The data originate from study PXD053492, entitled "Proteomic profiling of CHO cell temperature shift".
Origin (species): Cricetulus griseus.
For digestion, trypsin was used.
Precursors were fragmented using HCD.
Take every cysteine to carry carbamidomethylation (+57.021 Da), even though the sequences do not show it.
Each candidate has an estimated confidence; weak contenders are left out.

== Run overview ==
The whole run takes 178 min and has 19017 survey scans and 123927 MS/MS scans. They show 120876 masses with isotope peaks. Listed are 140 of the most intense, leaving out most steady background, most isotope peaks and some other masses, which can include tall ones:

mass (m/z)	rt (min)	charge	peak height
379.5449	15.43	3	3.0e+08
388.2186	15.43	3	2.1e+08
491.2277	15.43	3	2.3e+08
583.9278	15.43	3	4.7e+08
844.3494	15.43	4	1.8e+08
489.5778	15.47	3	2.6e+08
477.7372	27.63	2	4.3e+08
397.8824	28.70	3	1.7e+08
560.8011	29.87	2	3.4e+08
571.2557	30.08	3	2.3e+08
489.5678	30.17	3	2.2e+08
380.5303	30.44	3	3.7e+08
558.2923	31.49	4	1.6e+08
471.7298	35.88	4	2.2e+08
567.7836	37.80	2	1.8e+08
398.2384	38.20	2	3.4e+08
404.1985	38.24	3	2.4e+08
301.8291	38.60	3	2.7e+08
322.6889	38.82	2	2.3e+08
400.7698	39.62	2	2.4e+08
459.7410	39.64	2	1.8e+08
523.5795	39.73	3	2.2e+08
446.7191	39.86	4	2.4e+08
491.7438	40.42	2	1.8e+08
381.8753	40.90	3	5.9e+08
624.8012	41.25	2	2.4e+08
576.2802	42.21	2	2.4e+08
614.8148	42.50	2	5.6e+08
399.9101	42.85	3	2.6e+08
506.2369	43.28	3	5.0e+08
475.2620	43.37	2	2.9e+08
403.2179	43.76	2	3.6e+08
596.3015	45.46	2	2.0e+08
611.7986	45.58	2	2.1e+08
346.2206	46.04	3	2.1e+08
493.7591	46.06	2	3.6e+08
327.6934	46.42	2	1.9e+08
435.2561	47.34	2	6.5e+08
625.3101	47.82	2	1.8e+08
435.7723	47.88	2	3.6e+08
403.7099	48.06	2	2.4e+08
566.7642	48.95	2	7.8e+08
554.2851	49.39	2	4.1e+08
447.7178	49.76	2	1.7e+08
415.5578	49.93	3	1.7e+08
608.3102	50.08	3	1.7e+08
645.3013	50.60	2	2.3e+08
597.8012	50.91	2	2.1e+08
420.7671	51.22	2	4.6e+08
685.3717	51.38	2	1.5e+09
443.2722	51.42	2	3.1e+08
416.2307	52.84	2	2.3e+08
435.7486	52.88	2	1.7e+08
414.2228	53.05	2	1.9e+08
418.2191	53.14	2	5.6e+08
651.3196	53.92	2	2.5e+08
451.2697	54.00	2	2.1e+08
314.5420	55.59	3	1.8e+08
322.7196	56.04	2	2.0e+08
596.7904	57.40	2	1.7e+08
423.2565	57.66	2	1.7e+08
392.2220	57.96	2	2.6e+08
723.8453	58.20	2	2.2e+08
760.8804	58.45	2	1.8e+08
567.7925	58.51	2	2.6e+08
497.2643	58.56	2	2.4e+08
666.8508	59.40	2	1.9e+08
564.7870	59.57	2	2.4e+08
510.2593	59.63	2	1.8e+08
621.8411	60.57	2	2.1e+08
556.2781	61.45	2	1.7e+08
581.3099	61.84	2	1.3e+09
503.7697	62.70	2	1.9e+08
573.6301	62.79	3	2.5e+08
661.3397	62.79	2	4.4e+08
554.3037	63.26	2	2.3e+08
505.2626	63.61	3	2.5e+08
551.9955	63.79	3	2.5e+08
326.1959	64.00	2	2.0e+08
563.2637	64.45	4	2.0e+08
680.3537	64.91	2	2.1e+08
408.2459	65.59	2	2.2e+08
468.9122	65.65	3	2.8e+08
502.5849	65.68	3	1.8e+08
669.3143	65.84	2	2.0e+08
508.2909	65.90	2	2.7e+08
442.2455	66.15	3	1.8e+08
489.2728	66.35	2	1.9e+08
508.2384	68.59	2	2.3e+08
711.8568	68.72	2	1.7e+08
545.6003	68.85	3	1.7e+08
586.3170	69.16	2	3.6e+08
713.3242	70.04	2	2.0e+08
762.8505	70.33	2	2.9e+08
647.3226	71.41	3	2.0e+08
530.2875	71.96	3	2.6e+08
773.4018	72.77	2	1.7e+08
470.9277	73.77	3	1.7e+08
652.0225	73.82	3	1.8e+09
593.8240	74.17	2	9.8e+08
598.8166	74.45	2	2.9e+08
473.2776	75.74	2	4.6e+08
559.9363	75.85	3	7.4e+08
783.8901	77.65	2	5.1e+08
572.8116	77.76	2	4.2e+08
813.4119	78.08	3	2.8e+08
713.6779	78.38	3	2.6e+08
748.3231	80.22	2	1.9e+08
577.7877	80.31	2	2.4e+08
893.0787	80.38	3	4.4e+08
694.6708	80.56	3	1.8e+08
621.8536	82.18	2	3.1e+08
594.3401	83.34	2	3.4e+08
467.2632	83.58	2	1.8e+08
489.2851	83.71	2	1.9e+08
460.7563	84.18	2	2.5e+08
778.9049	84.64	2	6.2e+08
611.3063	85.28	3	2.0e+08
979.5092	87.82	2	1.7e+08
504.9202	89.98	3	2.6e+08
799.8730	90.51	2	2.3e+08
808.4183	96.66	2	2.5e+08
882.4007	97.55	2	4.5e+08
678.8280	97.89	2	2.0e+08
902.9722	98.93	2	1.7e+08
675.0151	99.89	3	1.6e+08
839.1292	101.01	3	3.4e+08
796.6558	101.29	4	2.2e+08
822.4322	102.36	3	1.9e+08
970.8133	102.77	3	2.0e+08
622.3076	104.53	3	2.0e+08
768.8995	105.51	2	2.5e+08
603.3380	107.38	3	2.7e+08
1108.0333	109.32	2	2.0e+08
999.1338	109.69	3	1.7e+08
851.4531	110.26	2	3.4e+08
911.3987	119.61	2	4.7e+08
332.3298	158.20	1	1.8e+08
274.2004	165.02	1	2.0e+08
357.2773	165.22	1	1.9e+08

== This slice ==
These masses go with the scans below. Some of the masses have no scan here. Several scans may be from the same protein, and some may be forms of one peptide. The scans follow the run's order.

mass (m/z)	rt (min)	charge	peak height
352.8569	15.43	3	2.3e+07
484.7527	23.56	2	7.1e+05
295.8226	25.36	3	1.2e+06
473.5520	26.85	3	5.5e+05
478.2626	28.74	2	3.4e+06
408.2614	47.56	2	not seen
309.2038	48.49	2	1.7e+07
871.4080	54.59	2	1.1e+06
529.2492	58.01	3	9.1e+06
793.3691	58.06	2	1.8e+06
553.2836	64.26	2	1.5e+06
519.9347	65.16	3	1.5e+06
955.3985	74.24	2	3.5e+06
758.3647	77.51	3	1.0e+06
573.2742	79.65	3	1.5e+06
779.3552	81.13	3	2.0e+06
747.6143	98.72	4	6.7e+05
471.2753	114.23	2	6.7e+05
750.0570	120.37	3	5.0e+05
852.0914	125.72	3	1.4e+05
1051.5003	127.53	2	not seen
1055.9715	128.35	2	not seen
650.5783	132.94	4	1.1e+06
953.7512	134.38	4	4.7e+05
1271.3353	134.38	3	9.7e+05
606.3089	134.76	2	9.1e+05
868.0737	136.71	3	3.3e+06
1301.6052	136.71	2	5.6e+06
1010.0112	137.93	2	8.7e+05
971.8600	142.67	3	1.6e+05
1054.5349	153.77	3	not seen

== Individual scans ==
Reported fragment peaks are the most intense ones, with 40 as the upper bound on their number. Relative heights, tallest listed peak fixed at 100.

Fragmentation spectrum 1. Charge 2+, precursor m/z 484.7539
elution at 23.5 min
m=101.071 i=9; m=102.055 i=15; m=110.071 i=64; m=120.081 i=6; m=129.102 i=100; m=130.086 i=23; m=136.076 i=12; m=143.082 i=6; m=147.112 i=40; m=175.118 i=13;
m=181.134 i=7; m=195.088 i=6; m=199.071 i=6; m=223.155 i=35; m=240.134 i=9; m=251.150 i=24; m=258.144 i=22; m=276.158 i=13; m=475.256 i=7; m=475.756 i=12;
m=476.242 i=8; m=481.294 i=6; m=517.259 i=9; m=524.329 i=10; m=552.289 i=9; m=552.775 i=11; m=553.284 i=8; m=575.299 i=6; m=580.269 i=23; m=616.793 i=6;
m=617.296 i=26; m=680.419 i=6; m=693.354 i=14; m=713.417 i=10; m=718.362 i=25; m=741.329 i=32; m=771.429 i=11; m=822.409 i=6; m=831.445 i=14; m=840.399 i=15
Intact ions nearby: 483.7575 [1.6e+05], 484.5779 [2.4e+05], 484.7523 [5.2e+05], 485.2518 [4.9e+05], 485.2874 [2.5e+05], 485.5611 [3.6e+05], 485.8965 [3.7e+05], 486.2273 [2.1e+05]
Peaks accounted for:
147.112 y1
276.158 y2
718.362 y6
831.445 y7
251.150 b2
580.269 b5
693.354 b6
129.102 y1-H2O
130.086 y1-NH3
258.144 y2-H2O
223.155 a2
475.756 p-H2O²⁺
476.242 p-NH3²⁺
102.055 imm(E)
110.071 imm(H)
Best candidate: HIEEAIEK
Est. probability: 99%
Runners-up: n/a

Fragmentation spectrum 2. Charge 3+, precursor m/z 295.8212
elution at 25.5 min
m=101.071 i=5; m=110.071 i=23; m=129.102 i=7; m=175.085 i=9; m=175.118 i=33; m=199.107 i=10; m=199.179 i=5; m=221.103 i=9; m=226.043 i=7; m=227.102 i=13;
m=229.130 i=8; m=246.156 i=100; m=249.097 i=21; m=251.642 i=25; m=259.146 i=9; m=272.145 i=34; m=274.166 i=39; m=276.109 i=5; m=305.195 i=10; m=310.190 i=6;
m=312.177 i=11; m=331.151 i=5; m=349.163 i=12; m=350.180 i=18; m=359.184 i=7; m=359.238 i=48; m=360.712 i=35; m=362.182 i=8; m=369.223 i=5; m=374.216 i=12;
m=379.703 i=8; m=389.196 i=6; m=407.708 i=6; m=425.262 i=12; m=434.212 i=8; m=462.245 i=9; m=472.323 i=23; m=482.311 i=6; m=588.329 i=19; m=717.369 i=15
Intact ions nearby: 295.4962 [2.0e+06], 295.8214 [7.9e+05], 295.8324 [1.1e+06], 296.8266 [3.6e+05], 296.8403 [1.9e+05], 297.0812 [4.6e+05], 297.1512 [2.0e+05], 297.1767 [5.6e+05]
Peaks accounted for:
175.118 y1
312.177 y2
425.262 y3
588.329 y4
717.369 y5
359.184 y5²⁺
407.708 y6²⁺
272.145 y6³⁺
350.180 y5-H2O²⁺
110.071 imm(H)
Best candidate: APEYLHR
Est. probability: 90%
Runners-up: n/a

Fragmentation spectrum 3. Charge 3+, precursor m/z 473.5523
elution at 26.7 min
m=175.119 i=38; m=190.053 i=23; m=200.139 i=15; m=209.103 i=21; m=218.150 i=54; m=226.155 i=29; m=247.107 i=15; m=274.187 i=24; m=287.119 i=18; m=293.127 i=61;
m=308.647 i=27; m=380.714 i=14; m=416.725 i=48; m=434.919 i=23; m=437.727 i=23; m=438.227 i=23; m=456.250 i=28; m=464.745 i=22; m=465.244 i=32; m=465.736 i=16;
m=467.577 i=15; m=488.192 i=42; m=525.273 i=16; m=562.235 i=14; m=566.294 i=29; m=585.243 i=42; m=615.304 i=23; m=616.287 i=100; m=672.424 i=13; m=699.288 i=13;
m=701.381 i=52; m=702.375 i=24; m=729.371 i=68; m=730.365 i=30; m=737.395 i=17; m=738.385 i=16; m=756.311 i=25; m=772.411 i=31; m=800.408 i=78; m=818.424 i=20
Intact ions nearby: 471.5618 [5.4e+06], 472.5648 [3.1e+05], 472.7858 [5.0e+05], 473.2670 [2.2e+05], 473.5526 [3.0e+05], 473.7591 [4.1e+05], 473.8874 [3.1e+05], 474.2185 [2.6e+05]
Peaks accounted for:
287.119 y2
488.192 y5
585.243 y6
293.127 y6²⁺
699.288 y8
756.311 y9
566.294 b6
Best candidate: APKPDGPGGGPGGSHM
Est. probability: 90%
Runners-up: n/a

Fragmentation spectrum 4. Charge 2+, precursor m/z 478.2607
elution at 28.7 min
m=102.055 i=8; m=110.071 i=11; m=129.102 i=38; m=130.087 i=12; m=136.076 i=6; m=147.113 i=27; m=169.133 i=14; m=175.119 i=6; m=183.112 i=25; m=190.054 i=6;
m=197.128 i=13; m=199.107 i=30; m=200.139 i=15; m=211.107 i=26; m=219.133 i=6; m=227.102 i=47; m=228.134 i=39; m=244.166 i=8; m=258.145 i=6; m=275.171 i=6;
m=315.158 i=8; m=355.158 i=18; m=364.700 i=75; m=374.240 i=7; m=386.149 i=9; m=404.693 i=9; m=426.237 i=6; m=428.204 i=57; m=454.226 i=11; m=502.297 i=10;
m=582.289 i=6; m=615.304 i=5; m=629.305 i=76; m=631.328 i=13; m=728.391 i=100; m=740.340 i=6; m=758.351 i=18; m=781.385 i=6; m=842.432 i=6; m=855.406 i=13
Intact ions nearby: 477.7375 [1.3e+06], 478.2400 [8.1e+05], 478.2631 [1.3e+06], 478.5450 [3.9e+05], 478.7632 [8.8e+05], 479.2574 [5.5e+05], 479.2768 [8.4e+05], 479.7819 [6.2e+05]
Peaks accounted for:
147.113 y1
275.171 y2
374.240 y3
502.297 y4
728.391 y6
364.700 y6²⁺
842.432 y7
228.134 b2
454.226 b4
582.289 b5
129.102 y1-H2O
130.087 y1-NH3
258.145 y2-NH3
211.107 b2-NH3
200.139 a2
426.237 a4
199.107 int PE-CO
227.102 int PE
355.158 int PEQ
102.055 imm(E)
Best candidate: LNPEQVQK
Est. probability: 99%
Runners-up: n/a

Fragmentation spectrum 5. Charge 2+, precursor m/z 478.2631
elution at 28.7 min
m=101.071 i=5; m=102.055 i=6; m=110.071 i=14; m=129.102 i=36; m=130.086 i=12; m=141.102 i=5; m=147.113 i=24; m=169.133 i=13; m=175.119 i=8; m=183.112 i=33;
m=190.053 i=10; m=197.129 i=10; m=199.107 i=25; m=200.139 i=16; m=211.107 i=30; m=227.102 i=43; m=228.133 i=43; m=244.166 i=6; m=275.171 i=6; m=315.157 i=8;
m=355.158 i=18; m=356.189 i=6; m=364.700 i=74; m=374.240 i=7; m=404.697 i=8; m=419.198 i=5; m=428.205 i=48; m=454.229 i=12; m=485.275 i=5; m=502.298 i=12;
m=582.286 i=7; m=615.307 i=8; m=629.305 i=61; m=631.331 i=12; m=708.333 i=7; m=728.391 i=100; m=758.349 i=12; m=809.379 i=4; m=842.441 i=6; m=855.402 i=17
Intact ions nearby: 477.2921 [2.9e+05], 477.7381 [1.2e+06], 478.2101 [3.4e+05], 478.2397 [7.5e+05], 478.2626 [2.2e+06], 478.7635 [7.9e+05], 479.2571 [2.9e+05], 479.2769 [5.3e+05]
The same precursor as scan 4 and at about the same time. Recurring here: that scan's b5, y1, y2, y3, y4, y6, y6²⁺ and y7.
Peaks accounted for:
147.113 y1
275.171 y2
374.240 y3
502.298 y4
728.391 y6
364.700 y6²⁺
842.441 y7
228.133 b2
454.229 b4
582.286 b5
129.102 y1-H2O
130.086 y1-NH3
485.275 y4-NH3
356.189 y6-NH3²⁺
211.107 b2-NH3
200.139 a2
199.107 int PE-CO
227.102 int PE
355.158 int PEQ
101.071 imm(Q)
102.055 imm(E)
Best candidate: LNPEQVQK
Est. probability: 99%
Runners-up: n/a

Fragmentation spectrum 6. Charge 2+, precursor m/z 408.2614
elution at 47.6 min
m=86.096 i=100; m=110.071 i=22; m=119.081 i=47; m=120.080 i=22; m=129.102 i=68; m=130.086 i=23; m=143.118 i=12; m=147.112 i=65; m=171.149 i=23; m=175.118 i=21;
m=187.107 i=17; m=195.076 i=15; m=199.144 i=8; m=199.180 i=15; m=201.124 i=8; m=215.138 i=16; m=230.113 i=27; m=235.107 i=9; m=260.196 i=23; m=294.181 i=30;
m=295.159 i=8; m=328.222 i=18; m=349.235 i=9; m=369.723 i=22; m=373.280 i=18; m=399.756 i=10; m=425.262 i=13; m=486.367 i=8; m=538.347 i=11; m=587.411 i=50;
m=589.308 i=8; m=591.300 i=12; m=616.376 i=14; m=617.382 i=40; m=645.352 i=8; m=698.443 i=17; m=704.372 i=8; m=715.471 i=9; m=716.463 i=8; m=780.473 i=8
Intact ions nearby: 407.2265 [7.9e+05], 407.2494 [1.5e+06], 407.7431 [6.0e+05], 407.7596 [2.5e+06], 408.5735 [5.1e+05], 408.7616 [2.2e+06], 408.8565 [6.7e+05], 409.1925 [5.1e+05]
Peaks accounted for: -
Best candidate: unidentified

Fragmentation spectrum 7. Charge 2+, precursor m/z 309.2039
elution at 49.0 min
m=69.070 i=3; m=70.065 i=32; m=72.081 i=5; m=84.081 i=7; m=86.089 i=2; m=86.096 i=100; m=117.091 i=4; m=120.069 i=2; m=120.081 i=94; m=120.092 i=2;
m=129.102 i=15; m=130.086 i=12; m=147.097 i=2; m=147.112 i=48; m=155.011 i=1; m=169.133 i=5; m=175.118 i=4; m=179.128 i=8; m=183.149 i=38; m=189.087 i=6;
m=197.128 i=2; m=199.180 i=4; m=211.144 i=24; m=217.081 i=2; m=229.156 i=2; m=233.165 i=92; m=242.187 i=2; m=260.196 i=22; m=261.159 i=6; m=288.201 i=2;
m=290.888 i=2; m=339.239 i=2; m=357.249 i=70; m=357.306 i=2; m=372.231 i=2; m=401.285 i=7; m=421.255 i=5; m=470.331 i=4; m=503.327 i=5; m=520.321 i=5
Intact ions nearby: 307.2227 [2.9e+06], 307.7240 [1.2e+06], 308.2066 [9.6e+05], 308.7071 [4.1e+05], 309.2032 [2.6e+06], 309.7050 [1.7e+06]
Peaks accounted for: -
Best candidate: no confident match

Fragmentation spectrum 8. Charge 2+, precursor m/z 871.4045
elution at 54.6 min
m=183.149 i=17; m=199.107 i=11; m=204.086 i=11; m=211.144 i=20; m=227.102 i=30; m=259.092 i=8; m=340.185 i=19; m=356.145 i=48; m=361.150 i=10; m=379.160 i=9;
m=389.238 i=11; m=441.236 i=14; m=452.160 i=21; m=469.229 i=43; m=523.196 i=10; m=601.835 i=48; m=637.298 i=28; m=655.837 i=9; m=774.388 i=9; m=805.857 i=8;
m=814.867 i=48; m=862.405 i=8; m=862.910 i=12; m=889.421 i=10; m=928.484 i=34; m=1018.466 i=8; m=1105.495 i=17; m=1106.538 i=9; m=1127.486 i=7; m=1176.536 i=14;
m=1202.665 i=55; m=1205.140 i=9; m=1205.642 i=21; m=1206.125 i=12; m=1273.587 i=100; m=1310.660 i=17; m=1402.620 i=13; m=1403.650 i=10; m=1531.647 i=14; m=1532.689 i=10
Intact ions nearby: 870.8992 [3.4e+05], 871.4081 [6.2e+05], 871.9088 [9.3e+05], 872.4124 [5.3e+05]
Peaks accounted for:
389.238 y3
774.388 y6
889.421 y7
1018.466 y8
1105.495 y9
1176.536 y10
1273.587 y11
637.298 y11²⁺
1402.620 y12
814.867 y14²⁺
211.144 b2
340.185 b3
469.229 b4
805.857 y14-H2O²⁺
183.149 a2
441.236 a4
862.405 p-H2O²⁺
199.107 int PE-CO
227.102 int PE
259.092 int EE
356.145 int PEE
862.910 p-H2O²⁺ iso1
Best candidate: LPEEPASEDEQQLEK
Est. probability: 99%
Runners-up: n/a

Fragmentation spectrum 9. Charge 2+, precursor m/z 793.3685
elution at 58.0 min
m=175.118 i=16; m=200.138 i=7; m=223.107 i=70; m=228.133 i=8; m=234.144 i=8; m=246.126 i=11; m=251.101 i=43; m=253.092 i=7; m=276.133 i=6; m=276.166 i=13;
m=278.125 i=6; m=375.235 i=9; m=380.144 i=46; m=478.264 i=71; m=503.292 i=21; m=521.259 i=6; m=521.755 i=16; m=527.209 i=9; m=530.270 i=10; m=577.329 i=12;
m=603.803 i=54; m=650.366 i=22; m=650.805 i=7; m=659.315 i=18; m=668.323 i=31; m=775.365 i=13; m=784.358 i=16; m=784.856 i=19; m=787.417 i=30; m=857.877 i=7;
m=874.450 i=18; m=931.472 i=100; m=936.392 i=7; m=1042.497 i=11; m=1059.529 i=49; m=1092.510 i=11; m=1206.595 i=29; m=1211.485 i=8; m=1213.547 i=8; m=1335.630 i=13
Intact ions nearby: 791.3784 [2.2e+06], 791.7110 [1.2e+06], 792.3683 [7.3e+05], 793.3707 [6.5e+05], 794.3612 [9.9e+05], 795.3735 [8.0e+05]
Peaks accounted for:
175.118 y1
276.166 y2
375.235 y3
503.292 y4
650.366 y5
787.417 y6
874.450 y7
931.472 y8
1059.529 y9
530.270 y9²⁺
1206.595 y10
603.803 y10²⁺
1335.630 y11
668.323 y11²⁺
251.101 b2
380.144 b3
527.209 b4
936.392 b8
1042.497 y9-NH3
521.259 y9-H2O²⁺
521.755 y9-NH3²⁺
659.315 y11-H2O²⁺
223.107 a2
784.358 p-H2O²⁺
784.856 p-NH3²⁺
200.138 int QV-CO
228.133 int QV
276.133 int FQ
Best candidate: SYEFQGSHFQVTR
Est. probability: 99%
Runners-up: n/a

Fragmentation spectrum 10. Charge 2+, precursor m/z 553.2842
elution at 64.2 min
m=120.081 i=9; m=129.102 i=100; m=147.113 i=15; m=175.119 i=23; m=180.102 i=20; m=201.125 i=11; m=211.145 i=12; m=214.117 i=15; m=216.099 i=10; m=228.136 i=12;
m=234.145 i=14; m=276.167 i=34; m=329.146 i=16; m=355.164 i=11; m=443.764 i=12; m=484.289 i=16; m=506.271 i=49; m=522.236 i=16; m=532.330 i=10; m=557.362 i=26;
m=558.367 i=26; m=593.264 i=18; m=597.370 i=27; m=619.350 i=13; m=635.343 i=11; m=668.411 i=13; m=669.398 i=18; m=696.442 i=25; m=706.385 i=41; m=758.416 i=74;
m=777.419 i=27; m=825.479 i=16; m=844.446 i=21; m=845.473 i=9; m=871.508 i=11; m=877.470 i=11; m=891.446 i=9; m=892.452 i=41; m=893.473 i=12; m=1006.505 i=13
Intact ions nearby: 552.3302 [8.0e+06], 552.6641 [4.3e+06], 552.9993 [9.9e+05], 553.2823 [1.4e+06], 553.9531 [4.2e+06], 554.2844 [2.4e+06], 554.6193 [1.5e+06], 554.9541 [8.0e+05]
Peaks accounted for:
175.119 y1
506.271 y4
619.350 y5
706.385 y6
777.419 y7
892.452 y8
1006.505 y9
214.117 b2
329.146 b3
120.081 imm(F)
Best candidate: VNDASLPSFR
Est. probability: 99%
Runners-up: n/a
Probably mixed in: IRVDIVENQAMDTR, charge 3, m/z 553.95; its peaks: y2 276.167, b4 484.289, y4 522.236, b5 597.370, b6 696.442, b7 825.479

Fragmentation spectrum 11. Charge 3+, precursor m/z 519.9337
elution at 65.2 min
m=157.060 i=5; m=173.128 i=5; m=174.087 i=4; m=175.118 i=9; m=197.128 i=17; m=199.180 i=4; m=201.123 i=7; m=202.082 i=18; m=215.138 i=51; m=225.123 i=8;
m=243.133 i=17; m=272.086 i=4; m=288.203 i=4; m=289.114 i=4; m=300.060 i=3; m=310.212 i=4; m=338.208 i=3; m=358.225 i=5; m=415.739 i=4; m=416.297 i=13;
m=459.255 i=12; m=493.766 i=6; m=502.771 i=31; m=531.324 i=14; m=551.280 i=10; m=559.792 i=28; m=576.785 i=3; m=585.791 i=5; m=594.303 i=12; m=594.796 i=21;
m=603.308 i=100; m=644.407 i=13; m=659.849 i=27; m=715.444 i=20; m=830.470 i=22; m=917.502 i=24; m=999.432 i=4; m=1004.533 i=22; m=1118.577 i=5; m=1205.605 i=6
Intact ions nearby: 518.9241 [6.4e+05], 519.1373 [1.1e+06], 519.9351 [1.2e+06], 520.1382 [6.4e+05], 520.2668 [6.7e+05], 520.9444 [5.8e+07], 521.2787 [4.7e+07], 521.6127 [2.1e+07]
Peaks accounted for:
175.118 y1
551.280 b11²⁺
Best candidate: FLAPEAGGRDSPGGAR
Est. probability: 60%
Runners-up: n/a

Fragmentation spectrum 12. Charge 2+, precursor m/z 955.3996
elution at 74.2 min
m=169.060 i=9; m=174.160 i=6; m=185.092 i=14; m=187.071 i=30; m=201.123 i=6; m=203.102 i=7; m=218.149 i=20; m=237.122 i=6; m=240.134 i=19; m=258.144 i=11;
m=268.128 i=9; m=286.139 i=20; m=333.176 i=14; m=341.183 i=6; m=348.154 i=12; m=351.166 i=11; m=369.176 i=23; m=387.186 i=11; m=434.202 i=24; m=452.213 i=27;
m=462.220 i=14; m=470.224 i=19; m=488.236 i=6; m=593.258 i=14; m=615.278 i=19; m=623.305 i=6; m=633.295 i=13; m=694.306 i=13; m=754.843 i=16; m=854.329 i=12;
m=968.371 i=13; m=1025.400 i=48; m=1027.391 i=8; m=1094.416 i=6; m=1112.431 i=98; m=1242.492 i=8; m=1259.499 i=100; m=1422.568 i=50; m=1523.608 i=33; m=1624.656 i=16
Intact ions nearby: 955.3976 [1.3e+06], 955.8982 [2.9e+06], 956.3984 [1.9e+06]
Peaks accounted for:
218.149 y2
333.176 y3
462.220 y4
593.258 y5
694.306 y6
854.329 y7
968.371 y8
1025.400 y9
1112.431 y10
1259.499 y11
1422.568 y12
1523.608 y13
1624.656 y14
187.071 b2
286.139 b3
387.186 b4
488.236 b5
201.123 y2-NH3
1094.416 y10-H2O
169.060 b2-H2O
268.128 b3-H2O
369.176 b4-H2O
470.224 b5-H2O
258.144 a3
185.092 int TT-H2O
203.102 int TT
Best candidate: EGVTTYFSGNCTMEDAK
Est. probability: 99%
Runners-up: n/a

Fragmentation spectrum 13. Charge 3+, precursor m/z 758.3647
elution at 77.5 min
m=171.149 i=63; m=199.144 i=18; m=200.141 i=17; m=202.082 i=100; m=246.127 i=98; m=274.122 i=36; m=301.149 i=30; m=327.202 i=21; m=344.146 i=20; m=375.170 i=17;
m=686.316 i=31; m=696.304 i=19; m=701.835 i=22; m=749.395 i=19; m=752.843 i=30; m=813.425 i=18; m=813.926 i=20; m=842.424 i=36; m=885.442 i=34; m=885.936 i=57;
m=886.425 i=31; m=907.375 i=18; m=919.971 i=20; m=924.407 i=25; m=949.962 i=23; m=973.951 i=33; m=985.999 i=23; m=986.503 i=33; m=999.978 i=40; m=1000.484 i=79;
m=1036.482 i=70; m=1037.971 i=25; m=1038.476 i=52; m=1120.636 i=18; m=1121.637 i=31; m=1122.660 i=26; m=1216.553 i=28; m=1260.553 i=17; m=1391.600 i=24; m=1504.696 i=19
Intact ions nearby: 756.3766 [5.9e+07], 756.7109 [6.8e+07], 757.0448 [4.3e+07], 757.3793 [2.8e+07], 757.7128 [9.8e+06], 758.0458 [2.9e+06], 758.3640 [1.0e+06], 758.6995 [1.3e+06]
Peaks accounted for:
1260.553 y10
1391.600 y11
696.304 y11²⁺
1504.696 y12
752.843 y12²⁺
924.407 y15²⁺
973.951 y16²⁺
1037.971 y17²⁺
199.144 b2
327.202 b3
171.149 a2
344.146 int VDE
1038.476 y17²⁺ iso1
Best candidate: VVQVDEVIMEEEEEEKNPK
Est. probability: 90%
Runners-up: n/a

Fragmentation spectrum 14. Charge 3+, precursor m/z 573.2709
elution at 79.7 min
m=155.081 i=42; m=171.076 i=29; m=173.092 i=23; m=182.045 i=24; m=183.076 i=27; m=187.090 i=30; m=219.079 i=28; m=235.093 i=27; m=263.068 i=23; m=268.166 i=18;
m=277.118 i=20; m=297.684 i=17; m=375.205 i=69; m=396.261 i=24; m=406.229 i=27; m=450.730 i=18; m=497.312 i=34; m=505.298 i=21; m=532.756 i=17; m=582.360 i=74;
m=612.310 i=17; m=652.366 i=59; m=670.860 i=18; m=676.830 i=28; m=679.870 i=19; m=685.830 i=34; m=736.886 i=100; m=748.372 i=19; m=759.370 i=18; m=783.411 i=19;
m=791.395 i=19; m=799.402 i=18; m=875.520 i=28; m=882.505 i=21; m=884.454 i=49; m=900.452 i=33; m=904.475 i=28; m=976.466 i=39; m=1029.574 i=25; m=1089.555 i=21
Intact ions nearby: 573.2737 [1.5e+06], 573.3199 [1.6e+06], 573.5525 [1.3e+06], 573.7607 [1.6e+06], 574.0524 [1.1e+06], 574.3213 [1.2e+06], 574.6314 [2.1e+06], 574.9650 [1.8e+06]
Peaks accounted for:
375.205 y3
791.395 y7
904.475 y8
685.830 y12²⁺
759.370 y13²⁺
612.310 y11-H2O²⁺
676.830 y12-H2O²⁺
183.076 b2-H2O
173.092 a2
Best candidate: EAFEEAHLTSLDPMK
Est. probability: 90%
Runners-up: n/a
Probably mixed in: DM(+15.99)TMFVTASK, charge 2, m/z 573.76; its peaks: b2 263.068, y4 406.229, y5 505.298, y6 652.366, y7 783.411, y8 884.454

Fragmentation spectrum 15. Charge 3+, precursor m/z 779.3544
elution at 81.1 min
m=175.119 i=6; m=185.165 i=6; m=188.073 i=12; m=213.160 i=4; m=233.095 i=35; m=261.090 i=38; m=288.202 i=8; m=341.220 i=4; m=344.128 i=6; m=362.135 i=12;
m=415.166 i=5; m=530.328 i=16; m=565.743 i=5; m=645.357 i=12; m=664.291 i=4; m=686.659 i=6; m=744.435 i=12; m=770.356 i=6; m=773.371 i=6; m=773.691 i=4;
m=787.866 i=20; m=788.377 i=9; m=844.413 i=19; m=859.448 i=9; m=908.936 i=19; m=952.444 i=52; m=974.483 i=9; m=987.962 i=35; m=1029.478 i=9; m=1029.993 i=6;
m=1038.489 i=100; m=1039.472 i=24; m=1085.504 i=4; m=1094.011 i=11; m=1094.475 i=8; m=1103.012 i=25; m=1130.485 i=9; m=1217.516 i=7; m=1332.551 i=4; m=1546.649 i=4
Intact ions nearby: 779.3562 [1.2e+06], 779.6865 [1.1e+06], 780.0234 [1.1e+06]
Peaks accounted for:
175.119 y1
288.202 y2
530.328 y4
645.357 y5
744.435 y6
859.448 y7
974.483 y8
787.866 y13²⁺
844.413 y14²⁺
908.936 y15²⁺
952.444 y16²⁺
987.962 y17²⁺
1038.489 y18²⁺
1103.012 y19²⁺
261.090 b2
362.135 b3
1085.504 y9-H2O
1029.478 y18-H2O²⁺
1094.011 y19-H2O²⁺
344.128 b3-H2O
415.166 b4-H2O
233.095 a2
773.691 p-NH3³⁺
Best candidate: METASELGREEEDDVDLELR
Est. probability: 99%
Runners-up: n/a

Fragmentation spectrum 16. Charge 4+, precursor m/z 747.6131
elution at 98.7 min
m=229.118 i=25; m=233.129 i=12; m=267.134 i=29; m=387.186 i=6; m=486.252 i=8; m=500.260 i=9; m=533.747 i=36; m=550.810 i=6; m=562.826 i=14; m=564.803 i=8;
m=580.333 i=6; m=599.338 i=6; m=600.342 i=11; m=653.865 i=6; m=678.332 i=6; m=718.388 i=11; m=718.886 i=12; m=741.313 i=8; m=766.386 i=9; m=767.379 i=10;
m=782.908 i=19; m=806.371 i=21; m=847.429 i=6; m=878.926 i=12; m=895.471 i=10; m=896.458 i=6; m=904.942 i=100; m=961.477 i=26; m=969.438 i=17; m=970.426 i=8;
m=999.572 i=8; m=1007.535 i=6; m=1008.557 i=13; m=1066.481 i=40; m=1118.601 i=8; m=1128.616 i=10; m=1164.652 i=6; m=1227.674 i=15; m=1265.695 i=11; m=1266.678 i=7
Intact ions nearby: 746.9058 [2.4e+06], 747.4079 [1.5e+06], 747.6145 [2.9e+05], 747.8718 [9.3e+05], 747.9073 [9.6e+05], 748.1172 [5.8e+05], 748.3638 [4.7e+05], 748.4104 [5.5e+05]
Peaks accounted for:
806.371 y6
969.438 y7
1066.481 y8
533.747 y8²⁺
580.333 b10²⁺
653.865 b11²⁺
718.388 b12²⁺
782.908 b13²⁺
847.429 b14²⁺
904.942 b15²⁺
961.477 b16²⁺
229.118 int DL
718.886 b12²⁺ iso1
Best candidate: VPRPERPDLVFEEEDLPYEEEIMR
Est. probability: 90%
Runners-up: n/a

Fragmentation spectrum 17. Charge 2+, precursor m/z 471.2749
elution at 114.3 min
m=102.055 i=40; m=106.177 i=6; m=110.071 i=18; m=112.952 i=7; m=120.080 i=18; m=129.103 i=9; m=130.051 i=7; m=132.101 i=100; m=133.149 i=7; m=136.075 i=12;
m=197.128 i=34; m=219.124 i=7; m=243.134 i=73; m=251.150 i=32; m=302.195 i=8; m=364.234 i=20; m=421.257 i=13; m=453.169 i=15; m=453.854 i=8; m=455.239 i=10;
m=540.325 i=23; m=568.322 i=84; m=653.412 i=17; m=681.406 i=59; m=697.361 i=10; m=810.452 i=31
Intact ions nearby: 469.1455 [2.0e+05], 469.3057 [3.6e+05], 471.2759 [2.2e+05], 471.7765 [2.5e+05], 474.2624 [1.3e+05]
Peaks accounted for:
132.101 y1
251.150 b2
364.234 b3
421.257 b4
568.322 b5
681.406 b6
810.452 b7
243.134 y2-H2O
540.325 a5
653.412 a6
455.239 int HLGF
102.055 imm(E)
110.071 imm(H)
120.080 imm(F)
Best candidate: LHLGFIEI
Est. probability: 99%
Runners-up: n/a

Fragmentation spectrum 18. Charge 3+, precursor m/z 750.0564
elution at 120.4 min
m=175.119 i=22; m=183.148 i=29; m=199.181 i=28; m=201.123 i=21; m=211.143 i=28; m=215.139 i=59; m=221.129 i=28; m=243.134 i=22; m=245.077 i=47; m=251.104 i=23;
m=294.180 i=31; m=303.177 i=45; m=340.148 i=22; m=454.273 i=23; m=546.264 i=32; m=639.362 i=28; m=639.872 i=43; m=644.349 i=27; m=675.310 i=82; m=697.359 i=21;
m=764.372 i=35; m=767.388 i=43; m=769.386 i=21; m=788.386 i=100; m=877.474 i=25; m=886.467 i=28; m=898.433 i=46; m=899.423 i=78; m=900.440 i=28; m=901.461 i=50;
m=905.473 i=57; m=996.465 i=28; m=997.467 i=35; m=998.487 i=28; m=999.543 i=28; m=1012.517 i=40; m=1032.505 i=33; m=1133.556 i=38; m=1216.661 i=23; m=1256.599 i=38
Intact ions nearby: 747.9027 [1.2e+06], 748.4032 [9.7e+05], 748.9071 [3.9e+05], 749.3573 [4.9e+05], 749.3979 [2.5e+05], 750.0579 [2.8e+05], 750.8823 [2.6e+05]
Peaks accounted for:
175.119 y1
303.177 y2
546.264 y4
675.310 y5
788.386 y6
901.461 y7
1032.505 y8
1133.556 y9
905.473 b9
1216.661 b12
877.474 a9
Best candidate: TKDSGLFGVPLTMLLEQDQR
Est. probability: 90%
Runners-up: n/a

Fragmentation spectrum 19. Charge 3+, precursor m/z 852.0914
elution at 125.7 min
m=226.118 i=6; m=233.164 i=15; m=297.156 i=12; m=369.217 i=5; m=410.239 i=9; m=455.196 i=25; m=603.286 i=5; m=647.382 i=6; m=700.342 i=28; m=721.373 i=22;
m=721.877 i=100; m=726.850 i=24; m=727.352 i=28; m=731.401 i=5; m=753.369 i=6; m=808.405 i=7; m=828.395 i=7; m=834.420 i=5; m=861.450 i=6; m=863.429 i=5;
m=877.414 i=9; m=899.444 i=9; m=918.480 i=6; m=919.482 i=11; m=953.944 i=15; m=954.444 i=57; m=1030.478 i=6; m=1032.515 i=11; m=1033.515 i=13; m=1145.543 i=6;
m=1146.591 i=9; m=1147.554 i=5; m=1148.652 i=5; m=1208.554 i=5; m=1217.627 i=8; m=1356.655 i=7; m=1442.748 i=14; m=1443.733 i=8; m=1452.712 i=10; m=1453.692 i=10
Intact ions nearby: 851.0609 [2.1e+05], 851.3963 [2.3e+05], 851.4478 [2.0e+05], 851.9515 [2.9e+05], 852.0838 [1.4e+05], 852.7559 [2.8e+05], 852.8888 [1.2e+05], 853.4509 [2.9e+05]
Peaks accounted for:
603.286 y5
700.342 y6
828.395 y7
899.444 y8
1030.478 y9
1452.712 y13
726.850 y13²⁺
953.944 y17²⁺
647.382 b6
233.164 a2
297.156 int AQP
455.196 int PPME
727.352 y13²⁺ iso1
954.444 y17²⁺ iso1
Best candidate: FISSLVPPMEPPLDMAQPAEMPR picked at isotope +1
Est. probability: 90%
Runners-up: n/a

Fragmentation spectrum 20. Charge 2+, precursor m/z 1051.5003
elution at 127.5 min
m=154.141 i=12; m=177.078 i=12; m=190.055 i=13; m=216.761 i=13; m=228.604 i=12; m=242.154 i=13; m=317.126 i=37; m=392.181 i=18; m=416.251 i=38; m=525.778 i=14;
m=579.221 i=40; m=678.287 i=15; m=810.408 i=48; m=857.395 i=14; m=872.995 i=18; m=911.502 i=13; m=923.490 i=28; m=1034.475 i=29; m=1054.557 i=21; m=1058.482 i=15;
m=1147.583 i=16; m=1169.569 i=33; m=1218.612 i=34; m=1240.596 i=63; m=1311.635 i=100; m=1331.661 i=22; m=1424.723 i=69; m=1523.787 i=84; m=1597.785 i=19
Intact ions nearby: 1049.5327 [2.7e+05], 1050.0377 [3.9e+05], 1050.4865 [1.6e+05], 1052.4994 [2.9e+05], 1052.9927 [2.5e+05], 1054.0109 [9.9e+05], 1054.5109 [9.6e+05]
Peaks accounted for:
810.408 y8
923.490 y9
1169.569 y11
1240.596 y12
1311.635 y13
1424.723 y14
1523.787 y15
579.221 b5
678.287 b6
317.126 int CGV
Best candidate: FDCGVVIAADMLGSYGSLAR
Est. probability: 90%
Runners-up: n/a

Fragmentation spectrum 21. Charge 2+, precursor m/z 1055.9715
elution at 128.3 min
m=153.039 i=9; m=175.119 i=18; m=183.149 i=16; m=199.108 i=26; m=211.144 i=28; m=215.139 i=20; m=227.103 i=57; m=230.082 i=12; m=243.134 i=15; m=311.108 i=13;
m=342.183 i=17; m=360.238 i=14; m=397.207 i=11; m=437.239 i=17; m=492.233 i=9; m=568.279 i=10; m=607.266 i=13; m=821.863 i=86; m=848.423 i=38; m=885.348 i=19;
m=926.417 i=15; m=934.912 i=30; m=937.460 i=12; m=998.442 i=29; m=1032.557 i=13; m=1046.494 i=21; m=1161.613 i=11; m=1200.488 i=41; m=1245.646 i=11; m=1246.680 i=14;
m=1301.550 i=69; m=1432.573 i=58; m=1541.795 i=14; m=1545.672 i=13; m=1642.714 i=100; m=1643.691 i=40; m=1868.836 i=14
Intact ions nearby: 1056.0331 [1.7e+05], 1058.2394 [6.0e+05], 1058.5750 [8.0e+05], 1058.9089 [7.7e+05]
Peaks accounted for:
175.119 y1
492.233 y3
607.266 y4
885.348 y6
998.442 y7
1200.488 y9
1301.550 y10
1432.573 y11
1545.672 y12
1642.714 y13
821.863 y13²⁺
1868.836 y15
934.912 y15²⁺
243.134 b2
926.417 y15-NH3²⁺
215.139 a2
183.149 int LP-CO
199.108 int PE-CO
211.144 int LP
227.103 int PE
342.183 int PLM
437.239 int LPEP
568.279 int PEPLM
Best candidate: ELPEPLMTSDLYDDWMR
Est. probability: 99%
Runners-up: n/a

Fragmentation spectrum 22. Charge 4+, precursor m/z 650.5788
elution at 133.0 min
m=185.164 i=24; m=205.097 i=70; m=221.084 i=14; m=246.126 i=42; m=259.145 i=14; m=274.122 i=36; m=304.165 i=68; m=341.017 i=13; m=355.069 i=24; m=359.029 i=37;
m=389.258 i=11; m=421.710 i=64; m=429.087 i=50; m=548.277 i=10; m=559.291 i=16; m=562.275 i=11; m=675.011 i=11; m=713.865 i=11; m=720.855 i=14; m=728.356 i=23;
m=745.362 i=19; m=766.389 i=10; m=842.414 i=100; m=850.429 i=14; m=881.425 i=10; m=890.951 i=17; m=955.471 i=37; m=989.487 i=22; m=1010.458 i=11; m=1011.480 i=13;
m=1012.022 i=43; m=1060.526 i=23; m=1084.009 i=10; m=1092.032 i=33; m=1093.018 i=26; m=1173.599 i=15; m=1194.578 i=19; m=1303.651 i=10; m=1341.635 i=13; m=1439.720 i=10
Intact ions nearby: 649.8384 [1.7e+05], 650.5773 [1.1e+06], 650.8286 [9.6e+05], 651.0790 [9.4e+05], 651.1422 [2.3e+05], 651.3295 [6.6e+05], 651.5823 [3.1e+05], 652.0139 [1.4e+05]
Peaks accounted for:
559.291 y4
745.362 y6
842.414 y7
421.710 y7²⁺
989.487 y8
1060.526 y9
1173.599 y10
1439.720 y12
890.951 y15²⁺
955.471 y16²⁺
1012.022 y17²⁺
675.011 y17³⁺
1092.032 y18²⁺
728.356 y18³⁺
205.097 b2
304.165 b3
713.865 b12²⁺
246.126 int IC-CO
274.122 int IC
Best candidate: FGVICLEDLIHEIAFPGEHFQK
Est. probability: 99%
Runners-up: n/a

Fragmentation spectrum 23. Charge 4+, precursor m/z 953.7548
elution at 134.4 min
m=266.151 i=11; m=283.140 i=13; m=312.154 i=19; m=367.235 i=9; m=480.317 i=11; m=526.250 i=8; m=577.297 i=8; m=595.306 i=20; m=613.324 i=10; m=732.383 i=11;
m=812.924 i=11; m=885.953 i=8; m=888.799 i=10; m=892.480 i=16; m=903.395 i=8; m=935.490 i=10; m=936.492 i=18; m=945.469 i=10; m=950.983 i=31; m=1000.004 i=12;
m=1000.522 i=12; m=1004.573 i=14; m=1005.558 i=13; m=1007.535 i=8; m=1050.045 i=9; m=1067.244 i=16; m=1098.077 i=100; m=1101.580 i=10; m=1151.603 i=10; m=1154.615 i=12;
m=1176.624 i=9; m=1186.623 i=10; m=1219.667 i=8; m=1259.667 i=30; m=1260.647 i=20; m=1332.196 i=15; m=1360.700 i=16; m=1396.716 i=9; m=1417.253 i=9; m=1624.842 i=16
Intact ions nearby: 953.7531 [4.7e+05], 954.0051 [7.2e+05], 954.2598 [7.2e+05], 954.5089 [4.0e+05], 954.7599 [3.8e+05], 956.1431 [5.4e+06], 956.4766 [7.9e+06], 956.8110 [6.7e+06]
Peaks accounted for:
1259.667 y13
1396.716 y14
885.953 y17²⁺
935.490 y18²⁺
1000.004 y19²⁺
1098.077 y21²⁺
732.383 y21³⁺
1154.615 y22²⁺
1332.196 y25²⁺
1360.700 y26²⁺
1417.253 y27²⁺
1067.244 y31³⁺
613.324 b6
312.154 b3-H2O
595.306 b6-H2O
367.235 int VPGI
480.317 int PGIVL
Best candidate: DTLPSVPGIVLGPEELPVEVVQFHPTSDGVLVSTAGR
Est. probability: 90%
Runners-up: n/a

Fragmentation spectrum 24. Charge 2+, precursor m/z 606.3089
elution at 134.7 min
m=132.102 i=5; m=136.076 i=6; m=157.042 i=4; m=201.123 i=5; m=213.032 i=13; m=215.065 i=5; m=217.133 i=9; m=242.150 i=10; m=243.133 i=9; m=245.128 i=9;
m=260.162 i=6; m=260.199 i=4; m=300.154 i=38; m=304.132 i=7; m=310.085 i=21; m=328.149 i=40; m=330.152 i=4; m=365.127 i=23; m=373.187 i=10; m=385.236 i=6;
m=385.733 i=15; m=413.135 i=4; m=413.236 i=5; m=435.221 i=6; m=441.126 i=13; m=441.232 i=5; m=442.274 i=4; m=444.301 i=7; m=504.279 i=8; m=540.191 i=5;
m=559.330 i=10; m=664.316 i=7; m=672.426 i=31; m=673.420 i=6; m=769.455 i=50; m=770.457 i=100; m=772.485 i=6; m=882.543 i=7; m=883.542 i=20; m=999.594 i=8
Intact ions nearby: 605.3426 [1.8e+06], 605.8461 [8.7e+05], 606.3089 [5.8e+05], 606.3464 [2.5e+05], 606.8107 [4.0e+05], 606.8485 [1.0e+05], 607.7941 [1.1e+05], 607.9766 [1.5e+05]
Peaks accounted for:
132.102 y1
260.162 y2
504.279 y4
664.316 y5
201.123 b2
435.221 b4
242.150 y2-H2O
243.133 y2-NH3
Best candidate: ISSFLCPFQL
Est. probability: 90%
Runners-up: n/a

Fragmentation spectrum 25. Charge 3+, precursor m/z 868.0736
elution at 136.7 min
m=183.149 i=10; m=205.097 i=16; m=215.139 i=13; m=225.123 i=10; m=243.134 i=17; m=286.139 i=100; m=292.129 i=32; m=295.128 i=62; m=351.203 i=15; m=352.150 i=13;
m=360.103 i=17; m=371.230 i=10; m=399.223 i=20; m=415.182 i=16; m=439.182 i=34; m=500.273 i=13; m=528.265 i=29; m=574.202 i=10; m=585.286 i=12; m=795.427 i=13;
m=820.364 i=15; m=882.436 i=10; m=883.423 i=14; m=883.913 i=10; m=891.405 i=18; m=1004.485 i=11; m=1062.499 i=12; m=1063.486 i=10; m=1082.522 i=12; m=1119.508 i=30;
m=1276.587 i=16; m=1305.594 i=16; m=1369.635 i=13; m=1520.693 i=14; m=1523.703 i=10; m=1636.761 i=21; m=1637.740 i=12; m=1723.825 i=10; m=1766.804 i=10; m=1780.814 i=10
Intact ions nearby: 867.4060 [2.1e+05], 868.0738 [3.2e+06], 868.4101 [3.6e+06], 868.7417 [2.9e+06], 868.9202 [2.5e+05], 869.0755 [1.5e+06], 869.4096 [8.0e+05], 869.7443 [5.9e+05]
Peaks accounted for:
295.128 y2
352.150 y3
439.182 y4
820.364 y7
891.405 y8
1004.485 y9
1119.508 y10
1305.594 y11
1520.693 y13
286.139 b3
399.223 b4
528.265 b5
585.286 b6
795.427 b8
371.230 a4
500.273 a5
205.097 int GF
215.139 int EI-CO
225.123 int EI-H2O
243.134 int EI
292.129 int SGF
Best candidate: GVEIEGPLSAETNWDIAHMISGFE
Est. probability: 99%
Runners-up: n/a

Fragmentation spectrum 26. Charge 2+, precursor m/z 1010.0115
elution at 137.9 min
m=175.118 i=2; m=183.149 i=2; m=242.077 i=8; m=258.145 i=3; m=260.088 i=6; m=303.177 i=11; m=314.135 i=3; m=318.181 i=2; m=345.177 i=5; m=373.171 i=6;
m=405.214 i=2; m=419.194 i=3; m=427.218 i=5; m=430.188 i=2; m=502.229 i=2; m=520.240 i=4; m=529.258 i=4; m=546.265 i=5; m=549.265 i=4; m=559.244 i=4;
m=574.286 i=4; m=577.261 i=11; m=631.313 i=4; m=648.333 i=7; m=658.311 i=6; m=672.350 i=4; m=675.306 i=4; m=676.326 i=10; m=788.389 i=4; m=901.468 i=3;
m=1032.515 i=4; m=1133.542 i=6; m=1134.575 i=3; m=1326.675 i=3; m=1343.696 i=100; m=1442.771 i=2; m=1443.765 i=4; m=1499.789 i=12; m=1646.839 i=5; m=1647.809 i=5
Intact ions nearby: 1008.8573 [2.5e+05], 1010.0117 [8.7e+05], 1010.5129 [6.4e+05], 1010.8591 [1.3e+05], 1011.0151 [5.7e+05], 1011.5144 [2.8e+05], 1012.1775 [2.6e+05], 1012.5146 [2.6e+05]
Compared with scan 18, this peptide measures about 229.14 Da lighter. Shared peaks include scan 18's y1, y2, y4, y5, y6, y7 and y8. Moved by the same mass: that scan's b9 to 676.326 (b7 here).
Peaks accounted for:
175.118 y1
303.177 y2
546.265 y4
675.306 y5
788.389 y6
901.468 y7
1032.515 y8
1343.696 y11
672.350 y11²⁺
1442.771 y12
1499.789 y13
1646.839 y14
260.088 b3
373.171 b4
520.240 b5
577.261 b6
676.326 b7
1326.675 y11-NH3
242.077 b3-H2O
502.229 b5-H2O
559.244 b6-H2O
658.311 b7-H2O
345.177 a4
549.265 a6
648.333 a7
258.145 int SGL
318.181 int GLF
405.214 int SGLF
Best candidate: DSGLFGVPLTMLLEQDQR
Est. probability: 99%
Runners-up: n/a

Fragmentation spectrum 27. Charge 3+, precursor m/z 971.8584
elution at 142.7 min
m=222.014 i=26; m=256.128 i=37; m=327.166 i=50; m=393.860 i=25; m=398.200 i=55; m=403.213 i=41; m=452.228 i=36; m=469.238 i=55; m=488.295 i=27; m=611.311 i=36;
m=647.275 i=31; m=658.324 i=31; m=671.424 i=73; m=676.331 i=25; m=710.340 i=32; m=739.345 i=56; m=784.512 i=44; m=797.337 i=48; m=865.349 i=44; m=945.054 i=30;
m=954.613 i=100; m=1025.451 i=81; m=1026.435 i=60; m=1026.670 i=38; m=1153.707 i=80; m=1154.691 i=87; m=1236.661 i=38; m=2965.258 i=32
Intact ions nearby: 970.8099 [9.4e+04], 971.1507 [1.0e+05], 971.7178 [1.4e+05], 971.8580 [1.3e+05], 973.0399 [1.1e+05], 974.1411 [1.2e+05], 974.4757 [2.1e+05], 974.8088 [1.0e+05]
Peaks accounted for:
671.424 y7
784.512 y8
954.613 y10
1153.707 y13
1025.451 b12
452.228 int APPW
Best candidate: VEPGGGAAEEGAPPWALGLGAAGLLALAAVAR picked at isotope +1
Est. probability: 60%
Runners-up: n/a

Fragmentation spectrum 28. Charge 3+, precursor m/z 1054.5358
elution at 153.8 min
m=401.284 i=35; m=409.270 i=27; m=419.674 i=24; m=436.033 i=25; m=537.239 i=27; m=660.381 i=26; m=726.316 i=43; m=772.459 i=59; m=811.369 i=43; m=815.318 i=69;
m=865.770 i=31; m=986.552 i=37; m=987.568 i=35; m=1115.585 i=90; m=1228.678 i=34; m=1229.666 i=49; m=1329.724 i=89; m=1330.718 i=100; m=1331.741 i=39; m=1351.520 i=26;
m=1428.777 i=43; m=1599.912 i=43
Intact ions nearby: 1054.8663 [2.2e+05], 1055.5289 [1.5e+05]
Peaks accounted for:
401.284 y3
772.459 y6
986.552 y8
1115.585 y9
1228.678 y10
1329.724 y11
1428.777 y12
815.318 b8
1351.520 b12
1330.718 y11 iso1
Best candidate: VNNEGEGDPFYEVLGLVTLEDVIEEIIR
Est. probability: 90%
Runners-up: n/a

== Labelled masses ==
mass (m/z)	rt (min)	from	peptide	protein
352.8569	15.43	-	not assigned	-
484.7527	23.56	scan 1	HIEEAIEK	Glul
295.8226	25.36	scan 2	APEYLHR	Ras GTPase-activating protein-binding protein 2 (A0A061IHV8)
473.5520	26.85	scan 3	APKPDGPGGGPGGSHM	Fus
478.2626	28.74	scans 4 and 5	LNPEQVQK	Coronin (A0A061HW82)
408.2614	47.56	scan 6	not assigned	-
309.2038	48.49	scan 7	not assigned	-
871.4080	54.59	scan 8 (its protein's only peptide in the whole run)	LPEEPASEDEQQLEK	Itsn1 (rests on one peptide)
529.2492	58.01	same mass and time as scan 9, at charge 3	SYEFQGSHFQVTR	Dipeptidyl peptidase 3 (A0A061IAX6)
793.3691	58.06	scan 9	SYEFQGSHFQVTR	Dipeptidyl peptidase 3 (A0A061IAX6)
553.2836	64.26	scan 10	VNDASLPSFR	Rho GTPase-activating protein 18 (A0A8C2LG22)
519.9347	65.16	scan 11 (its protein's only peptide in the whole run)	FLAPEAGGRDSPGGAR (uncertain)	Cep85l, if the peptide is right (rests on one peptide)
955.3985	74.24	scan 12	EGVTTYFSGNCTMEDAK	Dipeptidyl peptidase 3 (A0A061IAX6)
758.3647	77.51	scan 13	VVQVDEVIMEEEEEEKNPK	Cdca8
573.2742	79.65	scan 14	EAFEEAHLTSLDPMK	Pnpo
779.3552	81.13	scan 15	METASELGREEEDDVDLELR	Xab2
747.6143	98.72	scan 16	VPRPERPDLVFEEEDLPYEEEIMR	Xab2
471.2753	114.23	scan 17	LHLGFIEI	RNA-binding protein Luc7-like (A0A8C2QLP1)
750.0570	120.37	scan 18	TKDSGLFGVPLTMLLEQDQR	Rho GTPase-activating protein 18 (A0A8C2LG22)
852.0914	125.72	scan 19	FISSLVPPMEPPLDMAQPAEMPR picked at isotope +1	Coronin (A0A061HW82)
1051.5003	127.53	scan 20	FDCGVVIAADMLGSYGSLAR	Psmb4
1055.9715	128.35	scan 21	ELPEPLMTSDLYDDWMR	Sh3bp1
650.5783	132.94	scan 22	FGVICLEDLIHEIAFPGEHFQK	Rpl7l1
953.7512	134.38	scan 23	DTLPSVPGIVLGPEELPVEVVQFHPTSDGVLVSTAGR	Coronin (A0A061HW82)
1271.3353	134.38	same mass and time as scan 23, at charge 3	DTLPSVPGIVLGPEELPVEVVQFHPTSDGVLVSTAGR	Coronin (A0A061HW82)
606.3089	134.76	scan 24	ISSFLCPFQL	Rpl7l1
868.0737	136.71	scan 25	GVEIEGPLSAETNWDIAHMISGFE	Psmb4
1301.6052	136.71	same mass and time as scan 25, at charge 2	GVEIEGPLSAETNWDIAHMISGFE	Psmb4
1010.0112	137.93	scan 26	DSGLFGVPLTMLLEQDQR	Rho GTPase-activating protein 18 (A0A8C2LG22)
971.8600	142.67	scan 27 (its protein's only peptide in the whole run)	VEPGGGAAEEGAPPWALGLGAAGLLALAAVAR picked at isotope +1 (uncertain)	Metal transporter (A0A8C2MNS4), if the peptide is right (rests on one peptide)
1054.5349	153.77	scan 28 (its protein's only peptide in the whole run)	VNNEGEGDPFYEVLGLVTLEDVIEEIIR	Metal transporter (A0A8C2MNS4) (rests on one peptide)

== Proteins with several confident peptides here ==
- Scans 4, 5, 19 and 23: 3 peptides of Coronin (H671_7g18649, A0A061HW82). These scans cover residues 133-169, 416-438 and 1010-1017 of its 1067 residues.
- Scans 9 and 12: 2 peptides of Dipeptidyl peptidase 3 (H671_3g10129, A0A061IAX6). These scans cover residues 191-207 and 261-273 of its 763 residues.
- Scans 10, 18 and 26: 3 peptides of Rho GTPase-activating protein 18 (LOC103158731, A0A8C2LG22). These scans cover residues 259-268 and 319-338 of its 666 residues.
- Scans 15 and 16: 2 peptides of Pre-mRNA-splicing factor SYF1 (Xab2, G3HWW6). These scans cover residues 7-30 and 311-330 of its 855 residues.
- Scans 20 and 25: 2 peptides of Proteasome subunit beta (Psmb4, G3H303). These scans cover residues 61-80 and 241-264 of its 264 residues.
- Scans 22 and 24: 2 peptides of Large ribosomal subunit protein uL30 (Rpl7l1, G3HR61). These scans cover residues 180-211 of its 246 residues.